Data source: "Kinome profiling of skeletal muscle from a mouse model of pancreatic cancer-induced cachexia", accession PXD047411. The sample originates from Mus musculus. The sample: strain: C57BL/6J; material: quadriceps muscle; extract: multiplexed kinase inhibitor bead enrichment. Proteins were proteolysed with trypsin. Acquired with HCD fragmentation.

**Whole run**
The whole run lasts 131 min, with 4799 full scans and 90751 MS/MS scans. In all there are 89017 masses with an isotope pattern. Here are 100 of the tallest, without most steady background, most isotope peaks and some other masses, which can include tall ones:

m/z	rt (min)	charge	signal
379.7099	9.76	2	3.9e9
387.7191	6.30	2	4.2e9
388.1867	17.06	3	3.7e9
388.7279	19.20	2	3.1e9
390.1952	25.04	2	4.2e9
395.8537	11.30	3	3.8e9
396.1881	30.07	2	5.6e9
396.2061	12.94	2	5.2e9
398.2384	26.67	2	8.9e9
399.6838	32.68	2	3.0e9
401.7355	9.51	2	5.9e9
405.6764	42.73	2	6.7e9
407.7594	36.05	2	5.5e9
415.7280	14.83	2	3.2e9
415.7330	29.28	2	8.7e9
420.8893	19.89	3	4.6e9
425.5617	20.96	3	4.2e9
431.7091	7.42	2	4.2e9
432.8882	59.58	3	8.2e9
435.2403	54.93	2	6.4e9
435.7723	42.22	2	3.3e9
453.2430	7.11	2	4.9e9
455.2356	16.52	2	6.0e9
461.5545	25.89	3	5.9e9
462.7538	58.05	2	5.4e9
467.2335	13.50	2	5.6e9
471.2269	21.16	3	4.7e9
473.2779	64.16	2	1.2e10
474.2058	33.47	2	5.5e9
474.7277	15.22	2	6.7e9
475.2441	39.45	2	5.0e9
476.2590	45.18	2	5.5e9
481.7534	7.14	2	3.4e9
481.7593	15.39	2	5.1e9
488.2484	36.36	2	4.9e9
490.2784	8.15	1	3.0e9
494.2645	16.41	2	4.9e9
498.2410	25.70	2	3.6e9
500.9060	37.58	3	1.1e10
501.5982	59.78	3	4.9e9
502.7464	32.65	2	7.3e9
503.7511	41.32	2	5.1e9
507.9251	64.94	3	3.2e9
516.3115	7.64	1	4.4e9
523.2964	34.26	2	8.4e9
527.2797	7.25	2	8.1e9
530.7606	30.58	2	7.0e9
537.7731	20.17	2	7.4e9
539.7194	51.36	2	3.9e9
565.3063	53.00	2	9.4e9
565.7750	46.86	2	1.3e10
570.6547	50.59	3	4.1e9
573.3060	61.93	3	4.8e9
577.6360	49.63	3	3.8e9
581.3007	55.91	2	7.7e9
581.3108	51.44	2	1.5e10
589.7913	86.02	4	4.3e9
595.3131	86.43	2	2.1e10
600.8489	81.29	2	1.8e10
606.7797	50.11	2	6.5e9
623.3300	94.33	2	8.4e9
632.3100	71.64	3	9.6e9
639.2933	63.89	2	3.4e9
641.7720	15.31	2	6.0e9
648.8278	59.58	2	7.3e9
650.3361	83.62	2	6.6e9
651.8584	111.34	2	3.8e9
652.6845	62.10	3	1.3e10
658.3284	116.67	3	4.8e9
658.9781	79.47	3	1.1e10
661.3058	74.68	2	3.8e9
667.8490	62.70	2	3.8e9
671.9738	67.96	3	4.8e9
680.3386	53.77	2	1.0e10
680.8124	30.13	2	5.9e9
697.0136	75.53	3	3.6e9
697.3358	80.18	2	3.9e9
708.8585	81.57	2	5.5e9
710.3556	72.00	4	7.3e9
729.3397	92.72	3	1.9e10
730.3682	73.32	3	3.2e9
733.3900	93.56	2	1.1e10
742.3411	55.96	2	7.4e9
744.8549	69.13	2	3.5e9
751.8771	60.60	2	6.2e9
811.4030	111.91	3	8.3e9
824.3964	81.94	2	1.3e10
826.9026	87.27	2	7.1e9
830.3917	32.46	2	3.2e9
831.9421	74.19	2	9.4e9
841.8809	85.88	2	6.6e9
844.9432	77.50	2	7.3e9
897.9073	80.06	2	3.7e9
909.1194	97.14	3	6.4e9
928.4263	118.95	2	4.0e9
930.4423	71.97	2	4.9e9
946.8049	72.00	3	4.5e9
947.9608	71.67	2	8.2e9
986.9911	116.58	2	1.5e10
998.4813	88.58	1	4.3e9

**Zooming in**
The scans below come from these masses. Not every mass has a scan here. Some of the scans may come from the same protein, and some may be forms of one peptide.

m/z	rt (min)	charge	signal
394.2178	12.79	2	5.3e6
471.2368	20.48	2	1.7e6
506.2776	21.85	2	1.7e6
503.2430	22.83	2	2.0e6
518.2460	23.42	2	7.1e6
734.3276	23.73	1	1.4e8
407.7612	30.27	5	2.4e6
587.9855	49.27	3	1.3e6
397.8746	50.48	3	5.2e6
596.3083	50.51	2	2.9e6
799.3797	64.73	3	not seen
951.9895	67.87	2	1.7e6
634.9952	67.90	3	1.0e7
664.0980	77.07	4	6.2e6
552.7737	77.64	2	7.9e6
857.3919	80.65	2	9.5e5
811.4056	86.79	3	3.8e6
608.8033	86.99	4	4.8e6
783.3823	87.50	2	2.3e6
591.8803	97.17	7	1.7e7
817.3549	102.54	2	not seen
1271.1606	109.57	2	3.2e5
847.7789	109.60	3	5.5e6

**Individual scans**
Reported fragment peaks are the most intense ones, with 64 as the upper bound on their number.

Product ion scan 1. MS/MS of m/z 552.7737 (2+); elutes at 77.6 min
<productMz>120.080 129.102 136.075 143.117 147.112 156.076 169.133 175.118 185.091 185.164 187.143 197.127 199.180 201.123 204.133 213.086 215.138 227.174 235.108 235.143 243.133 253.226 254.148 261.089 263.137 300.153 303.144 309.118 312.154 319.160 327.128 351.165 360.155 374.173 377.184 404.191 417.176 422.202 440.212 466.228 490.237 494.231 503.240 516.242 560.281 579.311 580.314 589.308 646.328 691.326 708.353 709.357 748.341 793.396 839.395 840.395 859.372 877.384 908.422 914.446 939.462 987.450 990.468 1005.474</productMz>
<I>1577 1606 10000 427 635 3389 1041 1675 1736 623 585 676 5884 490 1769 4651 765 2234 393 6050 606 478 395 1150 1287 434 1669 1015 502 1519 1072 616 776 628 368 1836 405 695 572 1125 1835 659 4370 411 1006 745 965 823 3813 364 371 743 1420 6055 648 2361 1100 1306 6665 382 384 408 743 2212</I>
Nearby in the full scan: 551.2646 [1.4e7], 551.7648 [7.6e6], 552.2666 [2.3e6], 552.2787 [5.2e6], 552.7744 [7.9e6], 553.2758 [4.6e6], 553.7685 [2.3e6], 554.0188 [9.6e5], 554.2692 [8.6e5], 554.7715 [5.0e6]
Interpreted peaks:
175.118	y1 +R
490.237	y3 +WE
589.308	y4 +V
646.328	y5 +G
793.396	y6 +F
908.422	y7 +D
1005.474	y8 +P
503.240	y8++
197.127	b2 +VP
312.154	b3 +D
516.242	b5 +FG
494.231	y8-H2O++
169.133	a2
360.155	int PDF
417.176	int PDFG
120.080	immonium F
Putative peptide: VPDFGVWER (confident, 99%)
Likely co-fragmented peptide: YVMELFDGK [z=2] - y1 147.112, y2 204.133, b2 263.137, y3 319.160, y4 466.228, y5 579.311, y6 708.353, y7 839.395

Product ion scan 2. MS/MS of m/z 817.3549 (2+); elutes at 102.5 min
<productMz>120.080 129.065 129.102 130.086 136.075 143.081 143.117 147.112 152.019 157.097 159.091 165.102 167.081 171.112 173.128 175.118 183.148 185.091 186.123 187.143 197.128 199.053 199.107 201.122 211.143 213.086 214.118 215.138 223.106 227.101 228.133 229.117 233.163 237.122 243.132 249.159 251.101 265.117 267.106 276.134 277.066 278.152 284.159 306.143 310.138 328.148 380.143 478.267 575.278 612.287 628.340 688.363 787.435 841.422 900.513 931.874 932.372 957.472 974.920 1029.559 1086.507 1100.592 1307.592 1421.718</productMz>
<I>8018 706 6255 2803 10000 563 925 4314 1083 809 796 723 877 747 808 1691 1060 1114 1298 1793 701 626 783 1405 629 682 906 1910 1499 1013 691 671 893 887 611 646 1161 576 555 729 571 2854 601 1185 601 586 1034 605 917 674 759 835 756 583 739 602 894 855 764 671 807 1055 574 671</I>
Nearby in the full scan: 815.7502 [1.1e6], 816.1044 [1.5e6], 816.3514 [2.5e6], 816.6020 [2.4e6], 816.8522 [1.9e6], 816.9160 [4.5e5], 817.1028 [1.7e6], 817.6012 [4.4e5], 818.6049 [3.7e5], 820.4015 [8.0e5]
Interpreted peaks: -
Putative peptide: no peptide assigned

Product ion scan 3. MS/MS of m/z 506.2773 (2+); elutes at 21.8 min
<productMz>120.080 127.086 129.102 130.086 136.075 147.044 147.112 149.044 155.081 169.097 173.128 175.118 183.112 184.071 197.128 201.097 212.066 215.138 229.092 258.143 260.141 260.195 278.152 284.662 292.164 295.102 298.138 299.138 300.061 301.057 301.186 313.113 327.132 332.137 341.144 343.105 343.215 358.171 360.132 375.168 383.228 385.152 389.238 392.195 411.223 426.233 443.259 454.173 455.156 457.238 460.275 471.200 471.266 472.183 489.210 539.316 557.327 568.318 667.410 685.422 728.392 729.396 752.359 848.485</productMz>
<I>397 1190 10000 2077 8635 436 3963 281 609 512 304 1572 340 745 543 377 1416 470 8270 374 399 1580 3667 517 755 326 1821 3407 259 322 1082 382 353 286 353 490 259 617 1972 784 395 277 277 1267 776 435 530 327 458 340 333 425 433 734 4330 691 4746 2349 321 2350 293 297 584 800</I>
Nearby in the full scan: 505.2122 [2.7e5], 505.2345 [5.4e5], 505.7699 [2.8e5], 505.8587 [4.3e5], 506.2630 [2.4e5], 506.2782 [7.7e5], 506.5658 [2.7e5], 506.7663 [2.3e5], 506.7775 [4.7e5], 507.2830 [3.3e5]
Interpreted peaks:
147.112	y1 +K
260.195	y2 +I
389.238	y3 +E
460.275	y4 +A
557.327	y5 +P
685.422	y6 +K
343.215	y6++
848.485	y7 +Y
327.132	b2 +YY
752.359	b6
129.102	y1-H2O
130.086	y1-NH3
539.316	y5-H2O
667.410	y6-H2O
299.138	a2
298.138	int PAE
411.223	int PAEI
426.233	int KPAE
136.075	immonium Y
Putative peptide: YYKPAEIK (confident, 99%)

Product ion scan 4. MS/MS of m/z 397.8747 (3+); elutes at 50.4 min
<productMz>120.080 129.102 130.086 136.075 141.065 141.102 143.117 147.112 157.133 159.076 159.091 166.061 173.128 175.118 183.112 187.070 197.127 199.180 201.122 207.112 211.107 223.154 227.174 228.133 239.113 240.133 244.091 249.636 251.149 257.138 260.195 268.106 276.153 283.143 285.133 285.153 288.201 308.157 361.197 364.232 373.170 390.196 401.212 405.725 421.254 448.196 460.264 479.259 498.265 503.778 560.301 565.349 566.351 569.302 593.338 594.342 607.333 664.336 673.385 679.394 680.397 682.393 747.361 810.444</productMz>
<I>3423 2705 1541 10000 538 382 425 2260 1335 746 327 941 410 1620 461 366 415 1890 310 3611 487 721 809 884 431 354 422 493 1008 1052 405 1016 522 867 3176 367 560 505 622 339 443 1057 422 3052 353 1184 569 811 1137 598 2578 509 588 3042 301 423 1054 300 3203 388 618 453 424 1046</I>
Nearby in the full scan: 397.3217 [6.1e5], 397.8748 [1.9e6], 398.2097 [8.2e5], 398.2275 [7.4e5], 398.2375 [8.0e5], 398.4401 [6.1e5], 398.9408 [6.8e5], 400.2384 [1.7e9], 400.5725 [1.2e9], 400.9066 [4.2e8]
Interpreted peaks:
147.112	y1 +K
276.153	y2 +E
390.196	y3 +N
560.301	y5 +GI
673.385	y6 +L
810.444	y7 +H
405.725	y7++
479.259	y8++ +F
129.102	y1-H2O
130.086	y1-NH3
373.170	y3-NH3
207.112	a2
223.154	int HL-CO
228.133	int IN
244.091	int NE
251.149	int HL
257.138	int FH-CO
285.133	int FH
285.153	int GIN
421.254	int HLGI
448.196	int YFH
120.080	immonium F
136.075	immonium Y
Putative peptide: AYFHLGINEK (confident, 99%)

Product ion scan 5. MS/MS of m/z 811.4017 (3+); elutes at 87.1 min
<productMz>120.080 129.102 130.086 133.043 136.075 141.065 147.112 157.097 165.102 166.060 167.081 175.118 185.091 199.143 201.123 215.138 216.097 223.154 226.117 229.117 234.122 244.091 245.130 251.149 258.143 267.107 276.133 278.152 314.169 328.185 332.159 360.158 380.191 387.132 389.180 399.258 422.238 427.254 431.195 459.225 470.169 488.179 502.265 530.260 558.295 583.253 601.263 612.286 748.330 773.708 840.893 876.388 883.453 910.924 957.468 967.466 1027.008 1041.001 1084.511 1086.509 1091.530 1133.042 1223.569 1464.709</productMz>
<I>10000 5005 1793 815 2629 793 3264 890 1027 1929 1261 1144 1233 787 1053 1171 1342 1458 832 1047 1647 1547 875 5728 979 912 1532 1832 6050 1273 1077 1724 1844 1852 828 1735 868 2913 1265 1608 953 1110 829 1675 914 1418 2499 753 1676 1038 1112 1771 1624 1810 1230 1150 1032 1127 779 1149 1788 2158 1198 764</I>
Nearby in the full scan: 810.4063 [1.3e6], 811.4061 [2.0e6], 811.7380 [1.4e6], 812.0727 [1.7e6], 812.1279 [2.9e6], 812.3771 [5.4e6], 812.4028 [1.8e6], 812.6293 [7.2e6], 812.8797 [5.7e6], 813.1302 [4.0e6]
Interpreted peaks:
147.112	y1 +K
422.238	y3 +FQ
883.453	y14++
1027.008	y17++ +ATD
1091.530	y18++ +E
773.708	y19+++ +H
251.149	b2 +LH
380.191	b3 +E
226.117	b4++ +A
129.102	y1-H2O
130.086	y1-NH3
258.143	y2-NH3
223.154	a2
332.159	int SPF
120.080	immonium F
136.075	immonium Y
Putative peptide: LHEATDYPWRPALSPFEFQK (probable, 90%)

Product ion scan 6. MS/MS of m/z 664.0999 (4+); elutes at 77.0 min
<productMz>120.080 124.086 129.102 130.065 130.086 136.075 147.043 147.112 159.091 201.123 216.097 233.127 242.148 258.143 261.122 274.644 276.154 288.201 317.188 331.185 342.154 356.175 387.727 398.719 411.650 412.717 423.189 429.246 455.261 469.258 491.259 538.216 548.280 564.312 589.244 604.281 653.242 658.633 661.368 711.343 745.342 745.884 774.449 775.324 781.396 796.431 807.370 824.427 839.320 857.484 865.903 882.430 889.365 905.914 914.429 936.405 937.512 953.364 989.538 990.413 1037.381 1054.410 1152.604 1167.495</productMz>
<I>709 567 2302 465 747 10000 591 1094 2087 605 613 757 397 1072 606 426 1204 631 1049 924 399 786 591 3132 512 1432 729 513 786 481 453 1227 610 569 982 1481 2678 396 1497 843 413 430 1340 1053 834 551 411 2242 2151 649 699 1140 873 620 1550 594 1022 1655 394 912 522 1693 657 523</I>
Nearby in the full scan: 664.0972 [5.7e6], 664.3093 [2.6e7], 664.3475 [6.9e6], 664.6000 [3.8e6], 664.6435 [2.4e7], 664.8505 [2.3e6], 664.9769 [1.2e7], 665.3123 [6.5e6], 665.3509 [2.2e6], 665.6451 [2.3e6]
Interpreted peaks: -
Putative peptide: none found

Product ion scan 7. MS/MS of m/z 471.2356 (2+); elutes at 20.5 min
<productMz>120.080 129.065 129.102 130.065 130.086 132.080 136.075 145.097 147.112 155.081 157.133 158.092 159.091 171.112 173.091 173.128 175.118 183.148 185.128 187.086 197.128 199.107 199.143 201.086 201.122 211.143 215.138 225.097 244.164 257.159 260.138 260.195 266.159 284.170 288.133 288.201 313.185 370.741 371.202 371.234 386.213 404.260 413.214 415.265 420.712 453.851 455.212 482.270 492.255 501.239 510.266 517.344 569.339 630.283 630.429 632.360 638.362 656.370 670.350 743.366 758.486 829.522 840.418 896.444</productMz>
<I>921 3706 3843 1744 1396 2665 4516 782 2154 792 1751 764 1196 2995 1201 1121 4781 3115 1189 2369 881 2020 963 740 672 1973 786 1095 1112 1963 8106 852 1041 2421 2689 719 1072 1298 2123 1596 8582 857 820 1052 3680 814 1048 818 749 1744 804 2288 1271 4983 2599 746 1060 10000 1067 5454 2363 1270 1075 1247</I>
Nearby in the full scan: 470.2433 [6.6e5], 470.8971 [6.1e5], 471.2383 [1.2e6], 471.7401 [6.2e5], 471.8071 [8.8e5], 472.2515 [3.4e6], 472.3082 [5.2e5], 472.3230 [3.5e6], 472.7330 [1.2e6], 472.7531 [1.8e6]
Interpreted peaks:
175.118	y1 +R
386.213	y3 +PN
501.239	y4 +D
630.283	y5 +E
743.366	y6 +L
840.418	y7 +P
420.712	y7++
199.107	b2 +TP
158.092	y1-NH3
171.112	a2
455.212	int PLED
Putative peptide: TPLEDPNR (confident, 99%)

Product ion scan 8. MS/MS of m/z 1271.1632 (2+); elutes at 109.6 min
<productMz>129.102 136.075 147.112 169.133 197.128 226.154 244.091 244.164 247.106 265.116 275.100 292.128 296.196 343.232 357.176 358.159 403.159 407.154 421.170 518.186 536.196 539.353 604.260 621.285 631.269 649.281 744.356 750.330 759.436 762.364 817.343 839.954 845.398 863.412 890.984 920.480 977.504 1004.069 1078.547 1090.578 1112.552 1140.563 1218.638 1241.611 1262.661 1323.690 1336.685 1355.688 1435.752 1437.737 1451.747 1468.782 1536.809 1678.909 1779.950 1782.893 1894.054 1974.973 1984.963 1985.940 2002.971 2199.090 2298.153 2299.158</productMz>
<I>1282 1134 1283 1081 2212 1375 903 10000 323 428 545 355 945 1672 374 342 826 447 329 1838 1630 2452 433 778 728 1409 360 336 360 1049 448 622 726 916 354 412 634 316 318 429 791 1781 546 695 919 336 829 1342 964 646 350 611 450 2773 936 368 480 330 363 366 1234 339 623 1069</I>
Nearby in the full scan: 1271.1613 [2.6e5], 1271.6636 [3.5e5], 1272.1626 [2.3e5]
Interpreted peaks:
147.112	y1 +K
244.164	y2 +P
343.232	y3 +V
539.353	y5 +PV
759.436	y7 +GY
1090.578	y10 +TTE
1218.638	y11 +Q
1355.688	y12 +H
1468.782	y13 +L
1678.909	y15 +PL
839.954	y15++
1779.950	y16 +T
421.170	b3 +EYQ
536.196	b4 +D
649.281	b5 +L
762.364	b6 +L
863.412	b7 +T
1323.690	b11
1451.747	b12 +Q
1782.893	b15 +TTE
2002.971	b17 +GY
2199.090	b19 +PV
2298.153	b20 +V
129.102	y1-H2O
226.154	y2-H2O
275.100	b2-H2O
403.159	b3-H2O
518.186	b4-H2O
631.269	b5-H2O
744.356	b6-H2O
845.398	b7-H2O
1984.963	b17-H2O
1985.940	b17-NH3
265.116	a2
621.285	a5
1974.973	a17
169.133	int PV-CO
197.128	int PV
244.091	int QD
292.128	int YQ
296.196	int PVV
357.176	int QDL
407.154	int YQD
136.075	immonium Y
2299.158	b20 iso1
Putative peptide: EYQDLLTPLLHQTTEGYPVVPK (confident, 99%)

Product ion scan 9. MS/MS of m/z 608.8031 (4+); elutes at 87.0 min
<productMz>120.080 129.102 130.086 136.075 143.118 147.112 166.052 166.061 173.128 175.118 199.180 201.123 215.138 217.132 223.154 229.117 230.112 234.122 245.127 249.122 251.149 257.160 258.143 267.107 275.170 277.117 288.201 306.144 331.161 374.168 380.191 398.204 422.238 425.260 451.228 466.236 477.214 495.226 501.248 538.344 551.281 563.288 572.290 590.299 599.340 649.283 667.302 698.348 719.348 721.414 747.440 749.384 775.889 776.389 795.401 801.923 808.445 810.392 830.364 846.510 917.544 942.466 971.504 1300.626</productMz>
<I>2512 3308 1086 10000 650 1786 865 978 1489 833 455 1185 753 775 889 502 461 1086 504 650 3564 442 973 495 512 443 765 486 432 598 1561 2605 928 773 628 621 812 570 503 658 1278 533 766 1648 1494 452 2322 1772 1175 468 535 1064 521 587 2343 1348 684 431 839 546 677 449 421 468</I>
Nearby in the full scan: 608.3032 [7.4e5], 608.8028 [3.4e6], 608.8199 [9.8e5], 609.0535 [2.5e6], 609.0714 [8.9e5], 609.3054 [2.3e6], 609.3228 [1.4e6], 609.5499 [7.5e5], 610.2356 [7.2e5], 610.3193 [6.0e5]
The same neutral mass as scan 5, at another charge and at about the same time. The peaks in common include that scan's b2, b3, y1 and y3.
Interpreted peaks:
147.112	y1 +K
275.170	y2 +Q
422.238	y3 +F
551.281	y4 +E
698.348	y5 +F
795.401	y6 +P
398.204	y6++
801.923	y13++
251.149	b2 +LH
380.191	b3 +E
451.228	b4 +A
667.302	b6 +TD
830.364	b7 +Y
719.348	b12++
775.889	b13++ +L
129.102	y1-H2O
130.086	y1-NH3
257.160	y2-H2O
258.143	y2-NH3
810.392	b14-H2O++
223.154	a2
173.128	int LS-CO
201.123	int LS
217.132	int PF-CO
245.127	int PF
249.122	int FE-CO
267.107	int HE
277.117	int FE
374.168	int PFE
721.414	int PWRPAL
120.080	immonium F
136.075	immonium Y
776.389	b13++ iso1
Putative peptide: LHEATDYPWRPALSPFEFQK (confident, 99%)

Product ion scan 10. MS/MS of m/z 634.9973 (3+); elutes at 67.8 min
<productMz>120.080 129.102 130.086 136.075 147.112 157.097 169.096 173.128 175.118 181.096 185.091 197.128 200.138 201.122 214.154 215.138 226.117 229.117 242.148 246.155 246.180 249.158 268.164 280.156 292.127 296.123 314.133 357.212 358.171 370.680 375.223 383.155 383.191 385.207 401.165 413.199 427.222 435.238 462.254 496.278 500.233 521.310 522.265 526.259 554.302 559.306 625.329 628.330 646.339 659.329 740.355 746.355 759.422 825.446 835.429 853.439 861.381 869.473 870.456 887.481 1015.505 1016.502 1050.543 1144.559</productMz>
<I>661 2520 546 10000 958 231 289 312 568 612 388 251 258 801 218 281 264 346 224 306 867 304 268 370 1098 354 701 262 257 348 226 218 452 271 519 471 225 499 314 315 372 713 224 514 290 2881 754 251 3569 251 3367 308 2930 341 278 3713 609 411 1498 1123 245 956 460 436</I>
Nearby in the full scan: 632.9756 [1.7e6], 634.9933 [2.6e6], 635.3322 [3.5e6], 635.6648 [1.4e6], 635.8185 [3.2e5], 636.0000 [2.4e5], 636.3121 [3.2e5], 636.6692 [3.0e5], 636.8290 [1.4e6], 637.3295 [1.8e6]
Interpreted peaks:
147.112	y1 +K
246.180	y2 +V
375.223	y3 +E
462.254	y4 +S
559.306	y5 +P
280.156	y5++
646.339	y6 +S
759.422	y7 +L
887.481	y8 +Q
1050.543	y9 +Y
358.171	b4
526.259	b6 +PA
625.329	b7 +V
740.355	b8 +D
370.680	b8++
853.439	b9 +L
427.222	b9++
1016.502	b10 +Y
1144.559	b11 +Q
129.102	y1-H2O
130.086	y1-NH3
357.212	y3-H2O
628.330	y6-H2O
869.473	y8-H2O
870.456	y8-NH3
435.238	y8-H2O++
835.429	b9-H2O
825.446	a9
157.097	int SP-CO
169.096	int PA
173.128	int LS-CO
185.091	int SP
201.122	int LS
214.154	int QL-CO
229.117	int DL
242.148	int QL
268.164	int PAV
292.127	int YQ
296.123	int PSE-H2O
314.133	int PSE
383.191	int PAVD
385.207	int LSPS
401.165	int SPSE
413.199	int PSEV
496.278	int PAVDL
136.075	immonium Y
Putative peptide: GGDKPAVDLYQLSPSEVK (confident, 99%)

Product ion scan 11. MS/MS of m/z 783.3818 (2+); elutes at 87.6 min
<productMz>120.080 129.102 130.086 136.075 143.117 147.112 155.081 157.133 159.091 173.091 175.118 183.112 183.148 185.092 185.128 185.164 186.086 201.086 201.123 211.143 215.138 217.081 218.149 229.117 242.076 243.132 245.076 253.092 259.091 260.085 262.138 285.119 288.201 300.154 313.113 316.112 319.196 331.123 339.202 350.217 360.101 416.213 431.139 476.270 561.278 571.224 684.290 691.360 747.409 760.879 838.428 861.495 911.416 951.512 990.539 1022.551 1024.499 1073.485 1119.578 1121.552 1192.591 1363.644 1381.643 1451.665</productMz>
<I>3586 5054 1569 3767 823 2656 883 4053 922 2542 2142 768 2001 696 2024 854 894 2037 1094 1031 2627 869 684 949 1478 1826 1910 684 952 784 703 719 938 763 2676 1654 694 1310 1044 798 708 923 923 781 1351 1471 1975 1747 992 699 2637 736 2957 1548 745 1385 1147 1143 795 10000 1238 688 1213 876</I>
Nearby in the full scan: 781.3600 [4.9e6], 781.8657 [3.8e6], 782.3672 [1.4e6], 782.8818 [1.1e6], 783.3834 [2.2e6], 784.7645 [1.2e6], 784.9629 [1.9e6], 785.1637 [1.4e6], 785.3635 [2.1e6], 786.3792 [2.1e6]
Interpreted peaks:
147.112	y1 +K
262.138	y2 +D
476.270	y4 +TL
691.360	y6 +SQ
838.428	y7 +F
951.512	y8 +L
1022.551	y9 +A
1381.643	y12 +DDE
185.128	b2 +AL
300.154	b3 +D
129.102	y1-H2O
130.086	y1-NH3
1363.644	y12-H2O
157.133	a2
316.112	int DEA
360.101	int DDE
431.139	int DDEA
120.080	immonium F
Putative peptide: ALDDEALFSQTLDK (confident, 99%)

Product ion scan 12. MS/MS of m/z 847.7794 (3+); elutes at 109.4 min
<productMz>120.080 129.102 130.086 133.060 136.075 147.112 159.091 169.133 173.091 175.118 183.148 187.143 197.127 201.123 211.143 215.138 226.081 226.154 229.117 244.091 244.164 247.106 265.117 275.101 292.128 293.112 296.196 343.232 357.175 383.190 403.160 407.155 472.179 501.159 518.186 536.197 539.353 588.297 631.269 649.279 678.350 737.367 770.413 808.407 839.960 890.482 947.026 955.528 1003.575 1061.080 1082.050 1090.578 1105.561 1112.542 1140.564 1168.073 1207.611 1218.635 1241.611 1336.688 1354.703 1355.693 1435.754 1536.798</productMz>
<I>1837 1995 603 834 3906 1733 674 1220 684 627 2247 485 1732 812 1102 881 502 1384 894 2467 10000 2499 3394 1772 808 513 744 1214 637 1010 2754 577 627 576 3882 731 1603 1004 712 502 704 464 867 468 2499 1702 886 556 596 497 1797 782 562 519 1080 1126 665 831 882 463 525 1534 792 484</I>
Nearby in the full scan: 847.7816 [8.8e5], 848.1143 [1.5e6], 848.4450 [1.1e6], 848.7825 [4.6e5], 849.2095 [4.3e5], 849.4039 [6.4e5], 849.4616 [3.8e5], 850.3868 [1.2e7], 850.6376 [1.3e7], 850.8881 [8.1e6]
Same neutral mass as scan 8, at another charge and at about the same time. Recurring here: that scan's y1, y2, y3, y5, y10, y11, y12 and y15++.
Interpreted peaks:
147.112	y1 +K
244.164	y2 +P
343.232	y3 +V
539.353	y5 +PV
1090.578	y10
1218.635	y11 +Q
1355.693	y12 +H
678.350	y12++
839.960	y15++ +PLL
890.482	y16++ +T
947.026	y17++ +L
1003.575	y18++ +L
1061.080	y19++ +D
293.112	b2 +EY
536.197	b4 +QD
649.279	b5 +L
129.102	y1-H2O
130.086	y1-NH3
226.154	y2-H2O
275.101	b2-H2O
403.160	b3-H2O
518.186	b4-H2O
631.269	b5-H2O
265.117	a2
169.133	int PV-CO
183.148	int PL-CO
187.143	int LT-CO
197.127	int PV
201.123	int DL-CO
211.143	int PL
215.138	int LT
229.117	int DL
244.091	int QD
292.128	int YQ
296.196	int PVV
357.175	int QDL
407.155	int YQD
136.075	immonium Y
Putative peptide: EYQDLLTPLLHQTTEGYPVVPK (confident, 99%)

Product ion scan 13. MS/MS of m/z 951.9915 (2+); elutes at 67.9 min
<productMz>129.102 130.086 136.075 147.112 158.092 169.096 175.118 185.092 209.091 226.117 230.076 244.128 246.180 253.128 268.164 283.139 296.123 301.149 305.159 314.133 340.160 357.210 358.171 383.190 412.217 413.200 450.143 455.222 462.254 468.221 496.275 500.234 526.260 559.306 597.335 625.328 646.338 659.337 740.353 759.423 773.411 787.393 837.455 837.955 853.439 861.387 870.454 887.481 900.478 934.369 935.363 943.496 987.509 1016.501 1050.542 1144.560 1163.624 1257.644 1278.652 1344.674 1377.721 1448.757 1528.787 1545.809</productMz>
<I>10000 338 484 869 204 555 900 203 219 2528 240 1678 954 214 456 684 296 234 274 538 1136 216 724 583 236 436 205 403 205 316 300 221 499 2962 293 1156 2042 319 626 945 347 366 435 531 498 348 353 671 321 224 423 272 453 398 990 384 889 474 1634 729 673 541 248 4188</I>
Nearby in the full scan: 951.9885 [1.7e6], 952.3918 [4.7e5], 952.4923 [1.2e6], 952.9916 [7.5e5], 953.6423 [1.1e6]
Same neutral mass as scan 10, in a different charge state and at about the same time. Shared peaks include scan 10's y1, y2, y4, y5, y6, y7, y8 and y9.
Interpreted peaks:
147.112	y1 +K
246.180	y2 +V
462.254	y4 +SE
559.306	y5 +P
646.338	y6 +S
759.423	y7 +L
887.481	y8 +Q
1050.542	y9 +Y
1163.624	y10 +L
1278.652	y11 +D
1377.721	y12 +V
1448.757	y13 +A
1545.809	y14 +P
773.411	y14++
837.455	y15++ +K
230.076	b3 +GGD
358.171	b4 +K
455.222	b5 +P
526.260	b6 +A
625.328	b7 +V
740.353	b8 +D
853.439	b9 +L
1016.501	b10 +Y
1144.560	b11 +Q
1257.644	b12 +L
1344.674	b13 +S
129.102	y1-H2O
130.086	y1-NH3
357.210	y3-H2O
870.454	y8-NH3
340.160	b4-H2O
597.335	a7
169.096	int PA
185.092	int SP
244.128	int DK
268.164	int PAV
296.123	int PSE-H2O
301.149	int GDK
314.133	int PSE
383.190	int PAVD
412.217	int DKPA
413.200	int PSEV
496.275	int PAVDL
659.337	int PAVDLY
136.075	immonium Y
837.955	y15++ iso1
Putative peptide: GGDKPAVDLYQLSPSEVK (confident, 99%)

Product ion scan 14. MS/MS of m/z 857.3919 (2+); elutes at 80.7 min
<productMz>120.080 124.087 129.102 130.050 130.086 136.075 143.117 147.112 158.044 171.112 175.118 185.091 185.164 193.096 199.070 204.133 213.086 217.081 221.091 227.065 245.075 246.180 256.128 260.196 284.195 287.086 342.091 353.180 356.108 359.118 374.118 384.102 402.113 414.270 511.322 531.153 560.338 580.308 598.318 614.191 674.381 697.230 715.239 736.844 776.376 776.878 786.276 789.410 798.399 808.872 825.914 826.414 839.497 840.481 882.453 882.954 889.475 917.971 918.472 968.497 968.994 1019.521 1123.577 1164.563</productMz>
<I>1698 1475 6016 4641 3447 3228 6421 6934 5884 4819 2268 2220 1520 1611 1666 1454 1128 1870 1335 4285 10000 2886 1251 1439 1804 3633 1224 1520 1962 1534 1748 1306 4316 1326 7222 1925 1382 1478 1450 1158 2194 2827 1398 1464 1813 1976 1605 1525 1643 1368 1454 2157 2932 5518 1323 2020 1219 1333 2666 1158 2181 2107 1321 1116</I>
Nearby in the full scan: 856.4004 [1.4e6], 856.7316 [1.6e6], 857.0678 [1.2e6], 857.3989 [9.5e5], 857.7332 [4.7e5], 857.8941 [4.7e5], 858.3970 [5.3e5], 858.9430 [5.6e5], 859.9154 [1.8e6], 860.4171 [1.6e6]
Interpreted peaks:
147.112	y1 +K
204.133	y2 +G
414.270	y4 +PL
511.322	y5 +P
889.475	y8 +YNT
1123.577	y10 +SF
359.118	b3 +QDD
129.102	y1-H2O
130.086	y1-NH3
1019.521	y9-NH3
227.065	b2-NH3
342.091	b3-NH3
120.080	immonium F
136.075	immonium Y
Putative peptide: QDDMTSFYNTPPLGK (confident, 99%)

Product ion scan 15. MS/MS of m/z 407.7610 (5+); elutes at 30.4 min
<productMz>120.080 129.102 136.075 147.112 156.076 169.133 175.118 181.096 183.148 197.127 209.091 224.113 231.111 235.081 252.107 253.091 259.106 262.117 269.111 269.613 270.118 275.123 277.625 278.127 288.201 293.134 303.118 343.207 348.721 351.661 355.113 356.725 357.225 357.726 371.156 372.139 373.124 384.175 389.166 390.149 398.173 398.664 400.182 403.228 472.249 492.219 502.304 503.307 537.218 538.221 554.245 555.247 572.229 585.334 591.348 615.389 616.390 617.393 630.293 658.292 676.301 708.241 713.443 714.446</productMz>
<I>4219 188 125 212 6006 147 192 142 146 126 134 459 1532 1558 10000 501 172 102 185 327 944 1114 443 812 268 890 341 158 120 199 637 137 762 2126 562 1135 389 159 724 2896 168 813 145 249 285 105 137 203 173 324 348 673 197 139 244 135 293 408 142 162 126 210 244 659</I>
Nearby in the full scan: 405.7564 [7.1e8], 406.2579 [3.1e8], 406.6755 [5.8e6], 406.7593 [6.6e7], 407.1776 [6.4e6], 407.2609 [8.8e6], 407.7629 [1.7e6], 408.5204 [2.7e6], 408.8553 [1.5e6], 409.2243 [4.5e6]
Interpreted peaks: -
Putative peptide: none found

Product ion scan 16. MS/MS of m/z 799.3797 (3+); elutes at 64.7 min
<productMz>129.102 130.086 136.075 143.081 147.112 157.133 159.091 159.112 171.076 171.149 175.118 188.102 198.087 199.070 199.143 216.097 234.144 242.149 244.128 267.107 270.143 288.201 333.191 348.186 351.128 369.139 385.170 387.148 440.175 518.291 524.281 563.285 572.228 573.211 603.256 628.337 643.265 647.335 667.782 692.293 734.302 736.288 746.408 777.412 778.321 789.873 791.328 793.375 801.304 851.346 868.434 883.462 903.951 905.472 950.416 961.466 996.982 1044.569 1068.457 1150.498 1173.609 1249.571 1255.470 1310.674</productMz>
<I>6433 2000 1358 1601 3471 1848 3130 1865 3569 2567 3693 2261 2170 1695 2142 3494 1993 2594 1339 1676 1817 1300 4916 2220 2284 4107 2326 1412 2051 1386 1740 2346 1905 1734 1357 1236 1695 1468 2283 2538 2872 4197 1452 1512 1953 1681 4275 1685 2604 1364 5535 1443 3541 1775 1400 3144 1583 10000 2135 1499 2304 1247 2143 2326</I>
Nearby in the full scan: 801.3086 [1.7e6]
Interpreted peaks:
147.112	y1 +K
333.191	y2 +W
563.285	y4 +TE
777.412	y6 +TI
1044.569	y9 +PGI
1173.609	y10 +E
1310.674	y11 +H
868.434	y15++
903.951	y16++ +A
961.466	y17++ +D
996.982	y18++ +A
216.097	b2 +QS
129.102	y1-H2O
130.086	y1-NH3
198.087	b2-H2O
199.070	b2-NH3
387.148	b4-NH3
572.228	b6-H2O
573.211	b6-NH3
643.265	b7-H2O
1068.457	b11-H2O
603.256	b12-H2O++
667.782	b13-H2O++
188.102	a2
793.375	prec-H2O+++
267.107	int HE
692.293	int PEAQHE
159.091	immonium W
Putative peptide: QSSTADAPEAQHEPGITITEWK (confident, 99%)

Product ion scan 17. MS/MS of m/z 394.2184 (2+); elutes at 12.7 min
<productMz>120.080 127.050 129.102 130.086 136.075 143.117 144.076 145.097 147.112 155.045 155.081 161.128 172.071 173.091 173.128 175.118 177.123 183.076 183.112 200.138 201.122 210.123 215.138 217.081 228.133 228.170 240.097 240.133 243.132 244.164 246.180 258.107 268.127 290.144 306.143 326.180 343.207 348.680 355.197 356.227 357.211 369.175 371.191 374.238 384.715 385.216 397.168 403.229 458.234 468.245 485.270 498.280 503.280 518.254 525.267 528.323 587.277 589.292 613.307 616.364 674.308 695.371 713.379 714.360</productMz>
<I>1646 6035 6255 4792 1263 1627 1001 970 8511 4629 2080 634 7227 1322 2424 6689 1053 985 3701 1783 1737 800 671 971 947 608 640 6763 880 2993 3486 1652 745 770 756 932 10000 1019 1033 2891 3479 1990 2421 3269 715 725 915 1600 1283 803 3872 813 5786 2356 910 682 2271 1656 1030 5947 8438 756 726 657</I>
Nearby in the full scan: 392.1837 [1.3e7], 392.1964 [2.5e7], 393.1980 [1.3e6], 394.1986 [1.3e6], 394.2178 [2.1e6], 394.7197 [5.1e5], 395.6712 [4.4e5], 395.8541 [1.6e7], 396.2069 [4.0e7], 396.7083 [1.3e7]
Interpreted peaks:
147.112	y1 +K
246.180	y2 +V
374.238	y3 +Q
503.280	y4 +E
616.364	y5 +L
172.071	b2 +GN
129.102	y1-H2O
130.086	y1-NH3
228.170	y2-H2O
356.227	y3-H2O
357.211	y3-NH3
485.270	y4-H2O
713.379	y6-NH3
155.045	b2-NH3
268.127	b3-NH3
397.168	b4-NH3
144.076	a2
385.216	prec-H2O++
371.191	int LEQ
Putative peptide: GNLEQVK (confident, 99%)

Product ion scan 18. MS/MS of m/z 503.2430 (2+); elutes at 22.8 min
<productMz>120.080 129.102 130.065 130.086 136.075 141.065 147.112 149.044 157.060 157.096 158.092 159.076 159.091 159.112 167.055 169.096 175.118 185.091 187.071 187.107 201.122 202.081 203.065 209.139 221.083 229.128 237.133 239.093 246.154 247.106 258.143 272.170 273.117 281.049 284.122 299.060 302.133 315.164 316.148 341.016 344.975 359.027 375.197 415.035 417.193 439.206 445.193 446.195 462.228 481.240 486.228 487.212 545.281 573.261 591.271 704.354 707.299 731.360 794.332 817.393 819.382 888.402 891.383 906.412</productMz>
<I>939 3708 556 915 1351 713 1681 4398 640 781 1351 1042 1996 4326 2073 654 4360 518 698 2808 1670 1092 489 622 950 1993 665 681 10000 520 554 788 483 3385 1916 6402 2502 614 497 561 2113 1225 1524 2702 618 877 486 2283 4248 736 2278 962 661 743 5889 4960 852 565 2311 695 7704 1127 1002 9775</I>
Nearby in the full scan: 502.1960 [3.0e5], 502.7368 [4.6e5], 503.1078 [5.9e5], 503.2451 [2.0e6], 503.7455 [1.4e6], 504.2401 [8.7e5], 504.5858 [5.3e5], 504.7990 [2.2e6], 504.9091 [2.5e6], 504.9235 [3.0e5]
Interpreted peaks:
175.118	y1 +R
246.154	y2 +A
375.197	y3 +E
462.228	y4 +S
591.271	y5 +E
704.354	y6 +L
819.382	y7 +D
906.412	y8 +S
187.107	b2 +VS
302.133	b3 +D
158.092	y1-NH3
229.128	y2-NH3
573.261	y5-H2O
888.402	y8-H2O
445.193	y8-NH3++
169.096	b2-H2O
284.122	b3-H2O
159.112	a2
203.065	int SD
316.148	int SDL
Putative peptide: VSDLESEAR (confident, 99%)

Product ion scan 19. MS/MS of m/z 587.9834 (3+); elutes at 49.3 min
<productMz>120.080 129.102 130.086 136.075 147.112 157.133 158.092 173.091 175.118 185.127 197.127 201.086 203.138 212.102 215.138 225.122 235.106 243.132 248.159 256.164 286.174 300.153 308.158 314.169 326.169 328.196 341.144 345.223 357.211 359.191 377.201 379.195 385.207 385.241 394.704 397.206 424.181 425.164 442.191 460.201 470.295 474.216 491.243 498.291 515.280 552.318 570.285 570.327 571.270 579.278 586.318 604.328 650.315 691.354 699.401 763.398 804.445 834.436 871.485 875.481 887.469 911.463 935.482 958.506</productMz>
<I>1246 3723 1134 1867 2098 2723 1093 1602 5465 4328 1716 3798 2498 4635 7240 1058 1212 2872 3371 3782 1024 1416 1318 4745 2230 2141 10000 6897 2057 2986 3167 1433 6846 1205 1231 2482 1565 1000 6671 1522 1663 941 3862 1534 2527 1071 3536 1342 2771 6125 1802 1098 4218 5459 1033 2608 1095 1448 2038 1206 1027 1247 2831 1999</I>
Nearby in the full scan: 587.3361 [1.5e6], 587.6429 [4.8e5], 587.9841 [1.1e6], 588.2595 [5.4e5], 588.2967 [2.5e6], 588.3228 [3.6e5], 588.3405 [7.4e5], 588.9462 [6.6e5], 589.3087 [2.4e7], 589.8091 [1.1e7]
Interpreted peaks: -
Putative peptide: no peptide assigned

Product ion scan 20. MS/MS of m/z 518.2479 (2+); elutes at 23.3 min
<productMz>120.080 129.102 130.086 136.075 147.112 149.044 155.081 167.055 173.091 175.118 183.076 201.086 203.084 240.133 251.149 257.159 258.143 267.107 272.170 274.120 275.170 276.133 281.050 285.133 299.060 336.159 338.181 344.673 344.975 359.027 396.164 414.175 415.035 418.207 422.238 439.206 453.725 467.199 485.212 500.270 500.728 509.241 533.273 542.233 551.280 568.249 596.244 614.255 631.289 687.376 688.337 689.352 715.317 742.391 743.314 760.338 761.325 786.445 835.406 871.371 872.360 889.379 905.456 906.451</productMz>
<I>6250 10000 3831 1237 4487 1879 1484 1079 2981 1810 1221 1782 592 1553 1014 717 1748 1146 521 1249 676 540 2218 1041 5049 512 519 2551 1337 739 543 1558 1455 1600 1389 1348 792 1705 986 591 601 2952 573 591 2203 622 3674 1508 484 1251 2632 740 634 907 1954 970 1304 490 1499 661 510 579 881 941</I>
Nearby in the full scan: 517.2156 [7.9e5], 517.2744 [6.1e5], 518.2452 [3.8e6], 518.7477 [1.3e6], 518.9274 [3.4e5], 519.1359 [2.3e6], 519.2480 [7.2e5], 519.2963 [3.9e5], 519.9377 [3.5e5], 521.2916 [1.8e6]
Interpreted peaks:
147.112	y1 +K
275.170	y2 +Q
422.238	y3 +F
551.280	y4 +E
688.337	y5 +H
344.673	y5++
835.406	y6 +F
418.207	y6++
906.451	y7 +A
453.725	y7++
201.086	b2 +EA
485.212	b4 +FH
614.255	b5 +E
761.325	b6 +F
889.379	b7 +Q
129.102	y1-H2O
130.086	y1-NH3
257.159	y2-H2O
258.143	y2-NH3
533.273	y4-H2O
336.159	y5-NH3++
183.076	b2-H2O
467.199	b4-H2O
596.244	b5-H2O
743.314	b6-H2O
871.371	b7-H2O
872.360	b7-NH3
173.091	a2
509.241	prec-H2O++
267.107	int HE
276.133	int FQ
285.133	int FH
396.164	int FHE-H2O
414.175	int FHE
542.233	int HEFQ
120.080	immonium F
Putative peptide: EAFHEFQK (confident, 99%)

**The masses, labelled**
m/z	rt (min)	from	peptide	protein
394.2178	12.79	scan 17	GNLEQVK	Phkb
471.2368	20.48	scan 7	TPLEDPNR	Phkb
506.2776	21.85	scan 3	YYKPAEIK	Phkb
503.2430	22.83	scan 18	VSDLESEAR	Lamc1
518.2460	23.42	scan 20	EAFHEFQK	Phkb
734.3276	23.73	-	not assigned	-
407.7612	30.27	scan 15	not assigned	-
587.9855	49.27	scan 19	not assigned	-
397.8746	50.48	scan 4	AYFHLGINEK	Phkb
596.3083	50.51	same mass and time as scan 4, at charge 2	AYFHLGINEK	Phkb
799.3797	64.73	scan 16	QSSTADAPEAQHEPGITITEWK	Phkb
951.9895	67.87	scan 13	GGDKPAVDLYQLSPSEVK	Phkb
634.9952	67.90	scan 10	GGDKPAVDLYQLSPSEVK	Phkb
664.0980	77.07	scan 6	not assigned	-
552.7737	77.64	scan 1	VPDFGVWER	Phkb
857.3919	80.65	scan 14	QDDMTSFYNTPPLGK	Phkb
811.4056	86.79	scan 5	LHEATDYPWRPALSPFEFQK	Lamc1
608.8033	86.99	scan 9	LHEATDYPWRPALSPFEFQK	Lamc1
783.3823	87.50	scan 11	ALDDEALFSQTLDK	Phkb
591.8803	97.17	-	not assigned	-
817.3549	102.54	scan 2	not assigned	-
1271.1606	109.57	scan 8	EYQDLLTPLLHQTTEGYPVVPK	Phkb
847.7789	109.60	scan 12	EYQDLLTPLLHQTTEGYPVVPK	Phkb

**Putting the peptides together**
- Scans 1, 3, 4, 7, 8, 10, 11, 12, 13, 14, 16, 17 and 20: 11 peptides of Phosphorylase b kinase regulatory subunit beta (Phkb, Q7TSH2). These scans cover residues 207-215, 298-311, 332-339, 341-348, 372-400, 529-538, 691-712, 883-900, 1022-1029 and 1040-1054 of its 1085 residues.
- Scans 5, 9 and 18: 2 peptides of Laminin subunit gamma-1 (Lamc1, P02468). These scans cover residues 625-644 and 1556-1564 of its 1607 residues.